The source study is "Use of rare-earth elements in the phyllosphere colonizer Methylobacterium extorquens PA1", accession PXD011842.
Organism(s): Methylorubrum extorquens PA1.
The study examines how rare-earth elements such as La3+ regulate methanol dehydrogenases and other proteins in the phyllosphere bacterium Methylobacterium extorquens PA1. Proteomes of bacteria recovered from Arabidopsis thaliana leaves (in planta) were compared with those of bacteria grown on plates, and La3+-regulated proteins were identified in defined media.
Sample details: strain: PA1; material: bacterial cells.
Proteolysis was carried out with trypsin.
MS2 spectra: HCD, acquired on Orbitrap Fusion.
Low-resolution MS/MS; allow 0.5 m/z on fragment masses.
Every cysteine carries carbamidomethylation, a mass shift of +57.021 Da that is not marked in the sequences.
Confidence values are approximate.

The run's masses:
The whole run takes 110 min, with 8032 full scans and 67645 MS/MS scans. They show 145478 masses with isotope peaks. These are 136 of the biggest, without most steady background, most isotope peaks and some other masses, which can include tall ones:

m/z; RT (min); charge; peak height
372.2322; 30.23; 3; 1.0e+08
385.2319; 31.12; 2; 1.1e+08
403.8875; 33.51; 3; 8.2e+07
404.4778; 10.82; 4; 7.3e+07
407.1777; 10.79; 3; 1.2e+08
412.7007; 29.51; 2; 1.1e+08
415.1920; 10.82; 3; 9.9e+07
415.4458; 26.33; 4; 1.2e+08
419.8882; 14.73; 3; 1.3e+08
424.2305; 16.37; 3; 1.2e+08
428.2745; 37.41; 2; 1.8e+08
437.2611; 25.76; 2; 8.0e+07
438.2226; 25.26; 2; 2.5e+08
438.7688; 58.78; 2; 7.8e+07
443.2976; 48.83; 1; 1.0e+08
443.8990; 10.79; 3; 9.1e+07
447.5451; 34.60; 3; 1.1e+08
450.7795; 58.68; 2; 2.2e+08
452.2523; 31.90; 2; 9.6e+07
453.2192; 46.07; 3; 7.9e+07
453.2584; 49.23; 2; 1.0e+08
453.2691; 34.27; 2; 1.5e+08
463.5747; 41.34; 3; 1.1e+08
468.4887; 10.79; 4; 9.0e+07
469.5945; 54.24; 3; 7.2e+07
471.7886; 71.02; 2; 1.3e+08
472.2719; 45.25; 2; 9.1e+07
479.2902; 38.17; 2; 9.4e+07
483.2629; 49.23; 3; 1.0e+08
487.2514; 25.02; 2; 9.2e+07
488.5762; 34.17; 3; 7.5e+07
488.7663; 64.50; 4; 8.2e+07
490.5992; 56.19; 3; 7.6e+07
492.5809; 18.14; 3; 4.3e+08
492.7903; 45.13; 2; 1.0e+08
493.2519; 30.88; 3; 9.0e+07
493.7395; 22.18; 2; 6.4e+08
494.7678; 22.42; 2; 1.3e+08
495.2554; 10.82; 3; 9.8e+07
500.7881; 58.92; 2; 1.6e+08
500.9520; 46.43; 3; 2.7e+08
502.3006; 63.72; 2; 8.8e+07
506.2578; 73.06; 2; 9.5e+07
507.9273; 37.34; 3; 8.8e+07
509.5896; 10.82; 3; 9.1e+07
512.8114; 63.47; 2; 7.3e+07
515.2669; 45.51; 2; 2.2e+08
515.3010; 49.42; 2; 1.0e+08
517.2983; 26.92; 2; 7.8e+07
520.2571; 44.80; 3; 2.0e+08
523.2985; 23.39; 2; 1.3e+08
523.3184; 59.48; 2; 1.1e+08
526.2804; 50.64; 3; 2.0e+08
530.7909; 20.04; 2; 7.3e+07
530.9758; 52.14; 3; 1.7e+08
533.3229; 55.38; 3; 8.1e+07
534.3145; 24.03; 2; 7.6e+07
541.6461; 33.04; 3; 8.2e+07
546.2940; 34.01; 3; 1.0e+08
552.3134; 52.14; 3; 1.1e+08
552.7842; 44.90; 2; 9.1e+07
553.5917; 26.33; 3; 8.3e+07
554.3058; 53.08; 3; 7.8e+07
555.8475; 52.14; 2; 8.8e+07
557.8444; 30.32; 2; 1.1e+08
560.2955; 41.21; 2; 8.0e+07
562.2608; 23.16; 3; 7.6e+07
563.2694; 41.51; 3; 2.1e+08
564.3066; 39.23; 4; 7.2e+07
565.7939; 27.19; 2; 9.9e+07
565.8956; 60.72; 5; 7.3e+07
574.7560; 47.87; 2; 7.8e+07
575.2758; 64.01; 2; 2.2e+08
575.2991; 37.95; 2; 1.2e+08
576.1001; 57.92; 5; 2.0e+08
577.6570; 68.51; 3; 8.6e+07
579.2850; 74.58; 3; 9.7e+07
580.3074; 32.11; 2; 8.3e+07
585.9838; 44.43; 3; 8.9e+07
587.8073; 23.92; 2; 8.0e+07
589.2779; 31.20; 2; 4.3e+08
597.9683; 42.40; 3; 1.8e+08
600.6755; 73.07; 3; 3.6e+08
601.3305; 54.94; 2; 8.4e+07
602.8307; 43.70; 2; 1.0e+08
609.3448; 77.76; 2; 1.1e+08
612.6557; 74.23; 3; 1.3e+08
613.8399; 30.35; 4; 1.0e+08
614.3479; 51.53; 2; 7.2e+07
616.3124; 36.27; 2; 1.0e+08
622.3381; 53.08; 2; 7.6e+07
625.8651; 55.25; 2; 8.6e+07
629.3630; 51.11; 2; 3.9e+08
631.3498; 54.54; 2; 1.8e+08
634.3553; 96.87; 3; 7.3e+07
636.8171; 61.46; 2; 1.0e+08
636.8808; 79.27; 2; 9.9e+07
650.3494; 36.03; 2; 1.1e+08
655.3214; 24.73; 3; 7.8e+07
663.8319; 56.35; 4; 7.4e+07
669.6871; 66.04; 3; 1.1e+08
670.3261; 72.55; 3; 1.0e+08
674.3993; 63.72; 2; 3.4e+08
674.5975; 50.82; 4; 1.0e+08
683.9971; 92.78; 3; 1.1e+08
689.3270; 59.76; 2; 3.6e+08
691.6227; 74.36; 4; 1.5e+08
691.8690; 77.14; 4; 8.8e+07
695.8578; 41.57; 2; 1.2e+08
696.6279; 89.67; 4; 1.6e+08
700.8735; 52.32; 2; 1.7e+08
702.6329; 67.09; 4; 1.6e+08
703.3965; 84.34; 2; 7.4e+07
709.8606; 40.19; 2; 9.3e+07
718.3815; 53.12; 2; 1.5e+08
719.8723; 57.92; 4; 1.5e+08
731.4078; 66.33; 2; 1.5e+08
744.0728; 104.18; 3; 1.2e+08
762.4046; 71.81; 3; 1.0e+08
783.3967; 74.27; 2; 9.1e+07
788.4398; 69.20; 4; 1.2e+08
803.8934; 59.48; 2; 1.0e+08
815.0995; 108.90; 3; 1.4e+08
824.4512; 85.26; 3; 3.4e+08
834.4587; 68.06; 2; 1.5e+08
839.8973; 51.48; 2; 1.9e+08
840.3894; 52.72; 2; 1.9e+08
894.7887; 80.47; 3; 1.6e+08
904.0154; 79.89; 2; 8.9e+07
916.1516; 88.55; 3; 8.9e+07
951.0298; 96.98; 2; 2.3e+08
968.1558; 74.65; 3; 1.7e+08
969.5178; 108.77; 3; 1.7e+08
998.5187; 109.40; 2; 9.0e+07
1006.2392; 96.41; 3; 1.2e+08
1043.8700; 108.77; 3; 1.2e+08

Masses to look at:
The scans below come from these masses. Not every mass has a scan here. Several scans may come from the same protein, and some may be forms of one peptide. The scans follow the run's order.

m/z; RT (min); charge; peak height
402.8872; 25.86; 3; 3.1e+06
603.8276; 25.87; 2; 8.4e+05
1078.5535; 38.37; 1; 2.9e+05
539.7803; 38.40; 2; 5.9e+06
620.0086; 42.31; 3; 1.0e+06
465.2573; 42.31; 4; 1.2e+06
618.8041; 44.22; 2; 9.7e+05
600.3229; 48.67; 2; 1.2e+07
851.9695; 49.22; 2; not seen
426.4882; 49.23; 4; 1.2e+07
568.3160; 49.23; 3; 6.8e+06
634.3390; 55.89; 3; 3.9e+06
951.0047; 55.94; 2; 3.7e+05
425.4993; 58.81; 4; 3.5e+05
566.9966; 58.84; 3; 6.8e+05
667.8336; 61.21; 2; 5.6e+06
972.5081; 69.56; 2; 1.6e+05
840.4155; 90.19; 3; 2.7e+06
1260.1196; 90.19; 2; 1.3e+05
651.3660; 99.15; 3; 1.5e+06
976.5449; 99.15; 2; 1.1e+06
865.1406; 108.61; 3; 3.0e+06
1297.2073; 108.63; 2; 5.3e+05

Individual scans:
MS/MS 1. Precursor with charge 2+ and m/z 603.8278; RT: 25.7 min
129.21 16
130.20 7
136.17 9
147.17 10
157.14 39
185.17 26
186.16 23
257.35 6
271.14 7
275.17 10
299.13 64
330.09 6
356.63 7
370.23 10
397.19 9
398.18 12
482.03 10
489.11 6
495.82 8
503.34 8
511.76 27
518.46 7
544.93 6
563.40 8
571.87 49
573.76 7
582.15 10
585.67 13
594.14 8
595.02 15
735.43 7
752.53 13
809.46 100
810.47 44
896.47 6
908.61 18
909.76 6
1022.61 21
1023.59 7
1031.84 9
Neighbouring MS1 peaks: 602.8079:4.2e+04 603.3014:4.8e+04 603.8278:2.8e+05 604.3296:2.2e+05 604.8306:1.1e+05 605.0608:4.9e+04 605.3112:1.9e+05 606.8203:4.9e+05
Ranked matches:
1) ALNVGFSGGEKK [0.99]
Source protein: Fe-S cluster assembly ATPase SufC (sufC, A0A1S1P444, Methylorubrum extorquens)
Annotation:
y1-18 129.21
y1 147.17
a2 157.14
b2 185.17
y2-18 257.35
a3 271.14
y2 275.17
b3 299.13
a4 370.23
b4 398.18
y10^2+ 511.76
y5 518.46
precursor-18^2+ 595.02
y7-17 735.43
y7 752.53
y8 809.46
y8 M+1 810.47
y9 908.61
y9 M+1 909.76
y10 1022.61
y10 M+1 1023.59

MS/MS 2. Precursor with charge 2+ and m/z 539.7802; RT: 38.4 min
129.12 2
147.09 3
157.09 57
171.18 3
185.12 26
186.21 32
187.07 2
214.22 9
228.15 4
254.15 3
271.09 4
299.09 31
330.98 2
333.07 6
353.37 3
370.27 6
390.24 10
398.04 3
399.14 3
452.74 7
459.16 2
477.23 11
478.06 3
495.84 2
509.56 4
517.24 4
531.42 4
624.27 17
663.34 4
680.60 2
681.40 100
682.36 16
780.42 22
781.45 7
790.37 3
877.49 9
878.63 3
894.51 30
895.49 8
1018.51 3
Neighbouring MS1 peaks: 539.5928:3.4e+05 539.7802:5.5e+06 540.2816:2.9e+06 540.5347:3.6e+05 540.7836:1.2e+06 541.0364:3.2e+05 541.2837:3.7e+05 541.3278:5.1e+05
Relative to scan 1, this peptide measures about 128.10 Da lighter. The peaks in common include that scan's b2, b3 and y1. Moved by the same mass: that scan's y5 to 390.24 (y4 here), y7 to 624.27 (y6 here), y8 to 681.40 (y7 here), y9 to 780.42 (y8 here), y10 to 894.51 (y9 here).
Ranked matches:
1) ALNVGFSGGEK [0.99]
Source protein: Fe-S cluster assembly ATPase SufC (sufC, A0A1S1P444, Methylorubrum extorquens)
Annotation:
y1-18 129.12
y1 147.09
a2 157.09
b2 185.12
a3 271.09
b3 299.09
y3 333.07
a4 370.27
y4 390.24
y5-18 459.16
y5 477.23
y5 M+1 478.06
y6 624.27
y7-18 663.34
y7 681.40
y7 M+1 682.36
y8 780.42
y8 M+1 781.45
y9-17 877.49
y9-17 M+1 878.63
y9 894.51
y9 M+1 895.49

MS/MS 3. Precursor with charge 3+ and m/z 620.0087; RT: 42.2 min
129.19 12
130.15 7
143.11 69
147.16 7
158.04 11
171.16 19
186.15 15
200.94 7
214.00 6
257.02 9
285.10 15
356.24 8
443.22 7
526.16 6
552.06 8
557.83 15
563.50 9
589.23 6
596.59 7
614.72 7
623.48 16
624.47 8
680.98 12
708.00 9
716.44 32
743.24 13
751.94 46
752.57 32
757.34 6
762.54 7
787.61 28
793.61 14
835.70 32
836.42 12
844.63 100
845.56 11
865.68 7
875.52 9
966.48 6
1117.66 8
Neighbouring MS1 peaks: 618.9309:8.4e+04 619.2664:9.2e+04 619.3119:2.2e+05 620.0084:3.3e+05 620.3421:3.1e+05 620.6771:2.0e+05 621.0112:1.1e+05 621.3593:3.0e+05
Ranked matches:
1) AVNAAADKLEINKEMLK [0.99]
Source protein: Fe-S cluster assembly ATPase SufC (sufC, A0A1S1P444, Methylorubrum extorquens)
Annotation:
y1-18 129.19
a2 143.11
y1 147.16
b2 171.16
b3 285.10
b4 356.24
y15^3+ 563.50
y10^2+ 623.48
y11^2+ 680.98
y12^2+ 716.44
y13^2+ 751.94
y6 762.54
y14^2+ 787.61
y15-18^2+ 835.70
b9-18 or y15-17^2+ 836.42
y15^2+ 844.63
y7 875.52
b10-17 966.48
y9 1117.66

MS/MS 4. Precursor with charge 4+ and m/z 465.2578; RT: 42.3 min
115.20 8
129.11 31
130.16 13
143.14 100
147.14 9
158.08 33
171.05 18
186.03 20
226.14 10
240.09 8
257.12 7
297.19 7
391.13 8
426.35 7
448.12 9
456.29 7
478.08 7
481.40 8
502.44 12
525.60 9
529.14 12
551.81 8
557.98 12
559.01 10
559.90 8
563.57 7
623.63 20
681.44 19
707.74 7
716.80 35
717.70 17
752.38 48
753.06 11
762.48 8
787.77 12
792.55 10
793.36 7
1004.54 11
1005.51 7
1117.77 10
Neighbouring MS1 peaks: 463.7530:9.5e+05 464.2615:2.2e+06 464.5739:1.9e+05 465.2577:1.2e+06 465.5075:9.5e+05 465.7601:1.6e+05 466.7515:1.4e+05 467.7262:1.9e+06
The same neutral mass as scan 3, in a different charge state and at about the same time. Recurring here: scan 3's y1, y6, y9, y10^2+, y12^2+, y13^2+, y14^2+ and y15^3+.
Ranked matches:
1) AVNAAADKLEINKEMLK [0.99]
Source protein: Fe-S cluster assembly ATPase SufC (sufC, A0A1S1P444, Methylorubrum extorquens)
Annotation:
y1-18 129.11
a2 143.14
y1 147.14
b2 171.05
a3 257.12
y3 391.13
y12^3+ 478.08
b6-17 481.40
y14^3+ 525.60
y15^3+ 563.57
y10^2+ 623.63
y12^2+ 716.80
y13^2+ 752.38
y6 762.48
y14^2+ 787.77
y8 1004.54
y8 M+1 1005.51
y9 1117.77

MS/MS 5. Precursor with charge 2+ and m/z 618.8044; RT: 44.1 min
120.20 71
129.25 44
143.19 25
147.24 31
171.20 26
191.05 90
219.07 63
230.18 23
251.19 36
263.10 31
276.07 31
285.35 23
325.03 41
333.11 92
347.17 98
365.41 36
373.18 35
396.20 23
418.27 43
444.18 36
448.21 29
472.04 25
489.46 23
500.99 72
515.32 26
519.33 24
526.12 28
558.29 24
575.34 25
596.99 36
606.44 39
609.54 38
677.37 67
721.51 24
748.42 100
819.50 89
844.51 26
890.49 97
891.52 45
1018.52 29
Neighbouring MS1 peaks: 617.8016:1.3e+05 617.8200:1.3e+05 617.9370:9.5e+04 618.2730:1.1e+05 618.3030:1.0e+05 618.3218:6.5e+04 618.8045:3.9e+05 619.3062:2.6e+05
Ranked matches:
1) AFQAAAASADWK [0.99]
Source protein: Phosphate-binding protein PstS (Mchl_5180, B7KV03, Methylorubrum extorquens)
Annotation:
F immonium 120.20
y1-18 129.25
y1 147.24
a2 191.05
b2 219.07
y2 333.11
b3 347.17
b4 418.27
y3 448.21
b5 489.46
y4 519.33
y5 606.44
precursor-18^2+ 609.54
y6 677.37
y7 748.42
y8 819.50
y9 890.49
y9 M+1 891.52
y10 1018.52

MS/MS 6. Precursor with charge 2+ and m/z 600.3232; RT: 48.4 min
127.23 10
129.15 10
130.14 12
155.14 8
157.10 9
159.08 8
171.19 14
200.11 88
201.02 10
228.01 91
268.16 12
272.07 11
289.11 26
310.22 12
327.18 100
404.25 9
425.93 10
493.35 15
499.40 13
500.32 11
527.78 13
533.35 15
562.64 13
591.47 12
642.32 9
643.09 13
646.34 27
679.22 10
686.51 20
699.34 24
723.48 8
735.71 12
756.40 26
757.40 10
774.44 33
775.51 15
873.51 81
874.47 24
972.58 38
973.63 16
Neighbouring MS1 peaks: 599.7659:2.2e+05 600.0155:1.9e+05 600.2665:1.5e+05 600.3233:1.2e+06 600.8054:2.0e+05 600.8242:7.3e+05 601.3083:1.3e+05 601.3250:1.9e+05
Ranked matches:
1) NLVVQIEDNR [0.99]
Source protein: Fe-S cluster assembly ATPase SufC (sufC, A0A1S1P444, Methylorubrum extorquens)
Annotation:
y1-18 157.10
a2 200.11
b2 228.01
y2 289.11
b3-17 310.22
b3 327.18
y3 404.25
y4 533.35
precursor-18^2+ 591.47
y5 646.34
y6-18 756.40
y6 774.44
y6 M+1 775.51
y7 873.51
y7 M+1 874.47
y8 972.58
y8 M+1 973.63

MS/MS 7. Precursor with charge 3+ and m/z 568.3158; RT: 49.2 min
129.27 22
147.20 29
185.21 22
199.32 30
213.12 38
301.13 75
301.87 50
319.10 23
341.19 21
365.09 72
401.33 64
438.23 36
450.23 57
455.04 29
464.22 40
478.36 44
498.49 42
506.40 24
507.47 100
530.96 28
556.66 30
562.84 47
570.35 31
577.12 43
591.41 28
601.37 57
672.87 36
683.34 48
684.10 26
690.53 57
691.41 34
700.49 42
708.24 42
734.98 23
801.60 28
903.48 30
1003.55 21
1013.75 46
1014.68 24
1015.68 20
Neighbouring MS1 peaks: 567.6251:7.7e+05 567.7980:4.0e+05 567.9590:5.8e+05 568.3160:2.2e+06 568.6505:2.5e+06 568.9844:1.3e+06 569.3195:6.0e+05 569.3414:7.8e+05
Ranked matches:
1) LLNHIVPDTVHVMSK [0.99]
Source protein: Fe-S cluster assembly ATPase SufC (sufC, A0A1S1P444, Methylorubrum extorquens)
Annotation:
y1-18 129.27
y1 147.20
a2 199.32
b3 341.19
y7^2+ 401.33
y12^3+ 455.04
y4 464.22
b4 478.36
y9^2+ 507.47
y14^3+ 530.96
y10^2+ 556.66
b5 591.41
y5 601.37
b6 690.53
y6 700.49
y7 801.60
b9 1003.55

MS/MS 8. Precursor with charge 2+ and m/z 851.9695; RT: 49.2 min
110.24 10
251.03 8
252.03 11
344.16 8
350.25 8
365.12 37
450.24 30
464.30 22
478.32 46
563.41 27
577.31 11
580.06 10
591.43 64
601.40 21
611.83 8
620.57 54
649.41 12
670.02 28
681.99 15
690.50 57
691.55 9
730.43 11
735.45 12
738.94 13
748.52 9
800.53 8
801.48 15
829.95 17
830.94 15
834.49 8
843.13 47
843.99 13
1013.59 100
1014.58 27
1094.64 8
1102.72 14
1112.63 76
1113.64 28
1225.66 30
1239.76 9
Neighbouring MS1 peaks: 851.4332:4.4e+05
The same neutral mass as scan 7, in a different charge state and at about the same time. Recurring here: scan 7's b4, b5, b6, y4, y5 and y7.
Ranked matches:
1) LLNHIVPDTVHVMSK [0.99]
Source protein: Fe-S cluster assembly ATPase SufC (sufC, A0A1S1P444, Methylorubrum extorquens)
Annotation:
H immonium 110.24
y3 365.12
y4 464.30
b4 478.32
a5 563.41
b5 591.43
y5 601.40
b11^2+ 620.57
b12^2+ 670.02
y12^2+ 681.99
b6 690.50
b6 M+1 691.55
b13^2+ 735.45
y13^2+ 738.94
y7 801.48
precursor-18^2+ 843.13
y9 1013.59
y9 M+1 1014.58
y10-18 1094.64
b10 1102.72
y10 1112.63
y10 M+1 1113.64
y11 1225.66
b11 1239.76

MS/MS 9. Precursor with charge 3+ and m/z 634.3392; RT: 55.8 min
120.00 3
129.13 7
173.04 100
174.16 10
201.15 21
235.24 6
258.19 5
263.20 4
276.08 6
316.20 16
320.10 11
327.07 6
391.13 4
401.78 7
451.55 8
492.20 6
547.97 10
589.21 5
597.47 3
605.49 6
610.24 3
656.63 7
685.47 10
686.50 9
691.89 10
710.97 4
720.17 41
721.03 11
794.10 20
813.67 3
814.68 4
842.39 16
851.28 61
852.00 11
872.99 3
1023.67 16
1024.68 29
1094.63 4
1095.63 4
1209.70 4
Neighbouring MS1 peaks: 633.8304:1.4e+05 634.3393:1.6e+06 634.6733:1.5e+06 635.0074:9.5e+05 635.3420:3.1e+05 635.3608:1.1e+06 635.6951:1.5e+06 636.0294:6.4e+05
Ranked matches:
1) TVDFGATDAPLKPAQLEK [0.99]
Source protein: Phosphate-binding protein PstS (Mchl_5180, B7KV03, Methylorubrum extorquens)
Annotation:
F immonium 120.00
y1-18 129.13
a2 173.04
b2 201.15
y2-18 258.19
y2 276.08
b3 316.20
a5 492.20
y10^2+ 547.97
y11^2+ 605.49
y6 685.47
y13^2+ 691.89
y14-18^2+ 710.97
y14^2+ 720.17
y16-17^2+ or y16-18^2+ 842.39
y16^2+ 851.28
y9 1023.67
y10 1094.63
y11 1209.70

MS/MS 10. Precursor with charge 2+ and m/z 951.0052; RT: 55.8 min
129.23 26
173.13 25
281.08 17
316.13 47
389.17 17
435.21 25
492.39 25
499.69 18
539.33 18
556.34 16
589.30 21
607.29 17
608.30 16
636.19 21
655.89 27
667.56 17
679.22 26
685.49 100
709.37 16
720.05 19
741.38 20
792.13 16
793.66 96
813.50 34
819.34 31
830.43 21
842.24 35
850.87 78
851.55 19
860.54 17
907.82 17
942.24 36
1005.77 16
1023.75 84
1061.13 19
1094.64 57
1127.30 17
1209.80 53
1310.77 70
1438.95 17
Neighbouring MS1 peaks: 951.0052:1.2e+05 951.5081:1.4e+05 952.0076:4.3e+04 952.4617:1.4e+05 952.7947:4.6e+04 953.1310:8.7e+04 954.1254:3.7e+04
Same neutral mass as scan 9, at another charge and at about the same time. The peaks in common include that scan's b3, y6, y9, y10, y11, y14^2+ and y16^2+.
Ranked matches:
1) TVDFGATDAPLKPAQLEK [0.99]
Source protein: Phosphate-binding protein PstS (Mchl_5180, B7KV03, Methylorubrum extorquens)
Annotation:
y1-18 129.23
a2 173.13
b3 316.13
y3 389.17
a4 435.21
a5 492.39
y12^2+ 655.89
y6-18 667.56
y6 685.49
y14^2+ 720.05
y15^2+ 793.66
y7 813.50
y16^2+ 850.87
b9-18 860.54
precursor-18^2+ 942.24
y9-18 1005.77
y9 1023.75
y10 1094.64
y11 1209.80
y12 1310.77
y14 1438.95

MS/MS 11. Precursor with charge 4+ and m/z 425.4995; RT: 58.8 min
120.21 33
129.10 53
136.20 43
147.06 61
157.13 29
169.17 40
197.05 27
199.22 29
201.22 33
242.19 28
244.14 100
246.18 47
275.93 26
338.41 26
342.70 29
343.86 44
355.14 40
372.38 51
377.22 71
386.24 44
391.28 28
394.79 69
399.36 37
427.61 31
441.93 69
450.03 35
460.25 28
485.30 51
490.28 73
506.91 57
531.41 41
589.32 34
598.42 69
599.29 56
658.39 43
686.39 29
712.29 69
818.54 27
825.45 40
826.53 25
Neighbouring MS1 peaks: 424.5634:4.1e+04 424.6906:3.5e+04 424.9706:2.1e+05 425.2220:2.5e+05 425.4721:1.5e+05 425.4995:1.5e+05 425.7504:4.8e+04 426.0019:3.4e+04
Ranked matches:
1) KRMEILQMALLQPK [0.99]
Source protein: Fe-S cluster assembly ATPase SufC (sufC, A0A1S1P444, Methylorubrum extorquens)
Annotation:
y1-18 129.10
y1 147.06
y2 244.14
b6^2+ 386.24
y4 485.30
y5 598.42
b5 658.39

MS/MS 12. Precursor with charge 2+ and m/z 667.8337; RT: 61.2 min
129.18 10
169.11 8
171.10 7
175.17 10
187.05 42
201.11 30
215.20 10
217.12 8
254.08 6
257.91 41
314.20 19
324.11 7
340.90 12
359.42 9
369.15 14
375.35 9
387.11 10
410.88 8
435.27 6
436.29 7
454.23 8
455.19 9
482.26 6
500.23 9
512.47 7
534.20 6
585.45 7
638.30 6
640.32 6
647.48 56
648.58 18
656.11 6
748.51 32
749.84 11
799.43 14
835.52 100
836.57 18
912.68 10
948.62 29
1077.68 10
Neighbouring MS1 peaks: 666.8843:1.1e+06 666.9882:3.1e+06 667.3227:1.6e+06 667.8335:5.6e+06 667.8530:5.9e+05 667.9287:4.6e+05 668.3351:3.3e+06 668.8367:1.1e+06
Ranked matches:
1) GEAELSTPDFIR [0.99]
Source protein: Fe-S cluster assembly ATPase SufC (sufC, A0A1S1P444, Methylorubrum extorquens)
Annotation:
b2-18 169.11
y1 175.17
b2 187.05
b3 257.91
b4-18 369.15
b4 387.11
y3 435.27
b5-18 482.26
b5 500.23
y5 647.48
y5 M+1 648.58
y6 748.51
y7 835.52
y7 M+1 836.57
y8 948.62
y9 1077.68

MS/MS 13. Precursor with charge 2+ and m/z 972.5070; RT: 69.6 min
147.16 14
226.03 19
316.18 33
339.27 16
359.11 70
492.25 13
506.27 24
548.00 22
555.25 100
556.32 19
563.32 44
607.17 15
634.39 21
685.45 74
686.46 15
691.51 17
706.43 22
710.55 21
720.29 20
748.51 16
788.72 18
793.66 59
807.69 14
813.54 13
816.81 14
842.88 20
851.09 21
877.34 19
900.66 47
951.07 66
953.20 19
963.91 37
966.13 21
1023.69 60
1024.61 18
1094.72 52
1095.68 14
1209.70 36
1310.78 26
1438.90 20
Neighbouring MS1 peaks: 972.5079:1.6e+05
Against scan 10, the neutral mass is about 43.00 Da heavier. The peaks in common include scan 10's y9, y10, y11, y12, y14, y14^2+, y15^2+ and y16^2+. Shifted by that mass: scan 10's b3 to 359.11.
Ranked matches:
1) (+43.01)-TVDFGATDAPLKPAQLEK [0.90]
Source protein: Phosphate-binding protein PstS (Mchl_5180, B7KV03, Methylorubrum extorquens)
Annotation:
y1 147.16
b2-18 226.03
b3 359.11
b4 506.27
y10^2+ 548.00
b5 563.32
b6 634.39
y6 685.45
y6 M+1 686.46
y13^2+ 691.51
y14^2+ 720.29
y15^2+ 793.66
y7 813.54
y16^2+ 851.09
y17^2+ 900.66
precursor-18^2+ 963.91
y9 1023.69
y9 M+1 1024.61
y10 1094.72
y10 M+1 1095.68
y11 1209.70
y12 1310.78
y14 1438.90

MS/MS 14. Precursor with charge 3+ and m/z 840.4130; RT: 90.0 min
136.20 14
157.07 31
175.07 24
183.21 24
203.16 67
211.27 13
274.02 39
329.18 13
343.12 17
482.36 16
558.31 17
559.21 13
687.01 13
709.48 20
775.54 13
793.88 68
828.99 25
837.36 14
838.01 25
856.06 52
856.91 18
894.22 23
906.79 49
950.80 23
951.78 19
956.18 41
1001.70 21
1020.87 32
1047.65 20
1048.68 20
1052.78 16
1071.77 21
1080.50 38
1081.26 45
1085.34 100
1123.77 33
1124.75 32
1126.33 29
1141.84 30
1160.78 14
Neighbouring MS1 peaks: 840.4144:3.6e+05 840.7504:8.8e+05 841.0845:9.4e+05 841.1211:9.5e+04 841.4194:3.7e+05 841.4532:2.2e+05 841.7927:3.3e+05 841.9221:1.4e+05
Ranked matches:
1) SDASGTTNIFTTYLSSVSEPWKK [0.90]
Source protein: Phosphate-binding protein PstS (Mchl_5180, B7KV03, Methylorubrum extorquens)
Annotation:
Y immonium 136.20
a2 175.07
b2 203.16
b3 274.02
b4-18 343.12
y4 558.31
y14^2+ 837.36
y16^2+ 950.80
y9 1047.65
y19^2+ 1080.50
y20^2+ 1123.77
y10 1160.78

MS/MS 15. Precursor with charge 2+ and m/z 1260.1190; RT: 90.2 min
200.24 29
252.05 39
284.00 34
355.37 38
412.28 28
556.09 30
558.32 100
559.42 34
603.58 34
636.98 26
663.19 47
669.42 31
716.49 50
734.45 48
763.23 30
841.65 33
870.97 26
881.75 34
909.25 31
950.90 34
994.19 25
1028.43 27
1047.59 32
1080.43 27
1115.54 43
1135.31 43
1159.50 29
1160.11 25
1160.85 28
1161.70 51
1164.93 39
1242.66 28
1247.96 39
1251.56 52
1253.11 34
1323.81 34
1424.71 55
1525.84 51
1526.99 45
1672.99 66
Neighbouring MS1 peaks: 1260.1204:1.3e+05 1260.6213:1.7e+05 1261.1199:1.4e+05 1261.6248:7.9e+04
Same neutral mass as scan 14, at another charge and at about the same time. The peaks in common include scan 14's y4, y9, y10, y16^2+ and y19^2+.
Ranked matches:
1) SDASGTTNIFTTYLSSVSEPWKK [0.99]
Source protein: Phosphate-binding protein PstS (Mchl_5180, B7KV03, Methylorubrum extorquens)
Annotation:
y4 558.32
y4 M+1 559.42
b8 734.45
y16^2+ 950.90
b10 994.19
y9 1047.59
y19^2+ 1080.43
y21^2+ 1159.50
y10 1160.85
precursor-18^2+ 1251.56
y11 1323.81
y12 1424.71
y13 1525.84
y13 M+1 1526.99
y14 1672.99

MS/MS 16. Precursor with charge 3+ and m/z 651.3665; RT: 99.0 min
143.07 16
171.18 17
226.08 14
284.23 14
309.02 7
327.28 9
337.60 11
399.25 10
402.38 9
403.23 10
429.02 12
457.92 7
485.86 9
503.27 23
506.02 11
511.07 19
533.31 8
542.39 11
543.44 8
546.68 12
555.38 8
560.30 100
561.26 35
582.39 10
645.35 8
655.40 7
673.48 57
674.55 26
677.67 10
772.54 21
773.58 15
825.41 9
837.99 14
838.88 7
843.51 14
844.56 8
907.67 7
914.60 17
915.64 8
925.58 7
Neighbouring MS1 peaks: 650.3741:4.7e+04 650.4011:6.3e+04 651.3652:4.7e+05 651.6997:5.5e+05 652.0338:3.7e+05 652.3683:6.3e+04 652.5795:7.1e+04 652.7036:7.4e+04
Ranked matches:
1) GLLDAEPQTLAAVIGTVQR [0.99]
Source protein: HIT family protein (BK022_20200, A0A1S1P5V0, Methylorubrum extorquens)
Annotation:
b2 171.18
b3 284.23
b4 399.25
y3 402.38
y9^2+ 457.92
y4 503.27
y5-18 542.39
b11^2+ 555.38
y5 560.30
y5 M+1 561.26
precursor-18^3+ 645.35
y6-18 655.40
y6 673.48
y6 M+1 674.55
y13^2+ 677.67
y7 772.54
b17^2+ 825.41
y8 843.51
y8 M+1 844.56
y9 914.60
y9 M+1 915.64
b9 925.58

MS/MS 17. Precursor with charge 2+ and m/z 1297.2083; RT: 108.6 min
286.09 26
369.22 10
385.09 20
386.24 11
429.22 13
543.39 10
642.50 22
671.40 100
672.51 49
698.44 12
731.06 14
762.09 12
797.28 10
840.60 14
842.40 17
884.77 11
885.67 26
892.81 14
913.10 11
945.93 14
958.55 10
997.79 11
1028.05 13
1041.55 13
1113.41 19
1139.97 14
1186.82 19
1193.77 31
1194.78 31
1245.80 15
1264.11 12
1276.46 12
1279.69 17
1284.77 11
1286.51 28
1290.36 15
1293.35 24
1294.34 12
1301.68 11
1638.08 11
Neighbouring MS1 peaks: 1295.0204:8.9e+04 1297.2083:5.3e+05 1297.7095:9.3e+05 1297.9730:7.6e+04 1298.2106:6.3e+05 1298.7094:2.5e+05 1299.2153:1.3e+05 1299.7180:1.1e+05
Ranked matches:
1) DGLVQFPTVMGGVVPVINVPGIEAGK [0.90]
Source protein: Phosphate-binding protein PstS (Mchl_5180, B7KV03, Methylorubrum extorquens)
Annotation:
b3 286.09
b4 385.09
b6-18 642.50
y7 671.40
y7 M+1 672.51
b8-18 840.60
y20-18^2+ 958.55
y10 997.79
y21^2+ 1041.55
y12 1193.77
b13 1301.68

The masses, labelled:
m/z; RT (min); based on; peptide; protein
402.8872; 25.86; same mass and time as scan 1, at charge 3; ALNVGFSGGEKK; sufC
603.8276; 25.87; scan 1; ALNVGFSGGEKK; sufC
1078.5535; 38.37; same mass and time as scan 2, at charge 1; ALNVGFSGGEK; sufC
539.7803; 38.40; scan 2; ALNVGFSGGEK; sufC
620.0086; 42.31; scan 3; AVNAAADKLEINKEMLK; sufC
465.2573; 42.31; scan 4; AVNAAADKLEINKEMLK; sufC
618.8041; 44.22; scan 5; AFQAAAASADWK; Phosphate-binding protein PstS (B7KV03)
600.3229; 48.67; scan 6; NLVVQIEDNR; sufC
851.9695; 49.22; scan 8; LLNHIVPDTVHVMSK; sufC
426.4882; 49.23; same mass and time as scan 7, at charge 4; LLNHIVPDTVHVMSK; sufC
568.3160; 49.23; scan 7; LLNHIVPDTVHVMSK; sufC
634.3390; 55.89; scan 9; TVDFGATDAPLKPAQLEK; Phosphate-binding protein PstS (B7KV03)
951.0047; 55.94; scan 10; TVDFGATDAPLKPAQLEK; Phosphate-binding protein PstS (B7KV03)
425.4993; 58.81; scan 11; KRMEILQMALLQPK; sufC
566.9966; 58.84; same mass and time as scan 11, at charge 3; KRMEILQMALLQPK; sufC
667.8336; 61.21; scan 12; GEAELSTPDFIR; sufC
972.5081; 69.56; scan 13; (+43.01)-TVDFGATDAPLKPAQLEK; Phosphate-binding protein PstS (B7KV03)
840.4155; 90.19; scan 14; SDASGTTNIFTTYLSSVSEPWKK; Phosphate-binding protein PstS (B7KV03)
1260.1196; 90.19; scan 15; SDASGTTNIFTTYLSSVSEPWKK; Phosphate-binding protein PstS (B7KV03)
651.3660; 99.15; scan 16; GLLDAEPQTLAAVIGTVQR; HIT family protein (A0A1S1P5V0)
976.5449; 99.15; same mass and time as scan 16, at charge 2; GLLDAEPQTLAAVIGTVQR; HIT family protein (A0A1S1P5V0)
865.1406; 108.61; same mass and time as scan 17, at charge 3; DGLVQFPTVMGGVVPVINVPGIEAGK; Phosphate-binding protein PstS (B7KV03)
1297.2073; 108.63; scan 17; DGLVQFPTVMGGVVPVINVPGIEAGK; Phosphate-binding protein PstS (B7KV03)

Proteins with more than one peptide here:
- Scans 1, 2, 3, 4, 6, 7, 8, 11 and 12: 7 peptides of Fe-S cluster assembly ATPase SufC (sufC, A0A1S1P444, Methylorubrum extorquens). These scans cover residues 6-15, 111-139, 141-165 and 207-221 of its 250 residues.
- Scans 5, 9, 10, 13, 14, 15 and 17: 4 peptides of Phosphate-binding protein PstS (Mchl_5180, B7KV03, Methylorubrum extorquens). These scans cover residues 71-114, 158-180 and 245-256 of its 346 residues.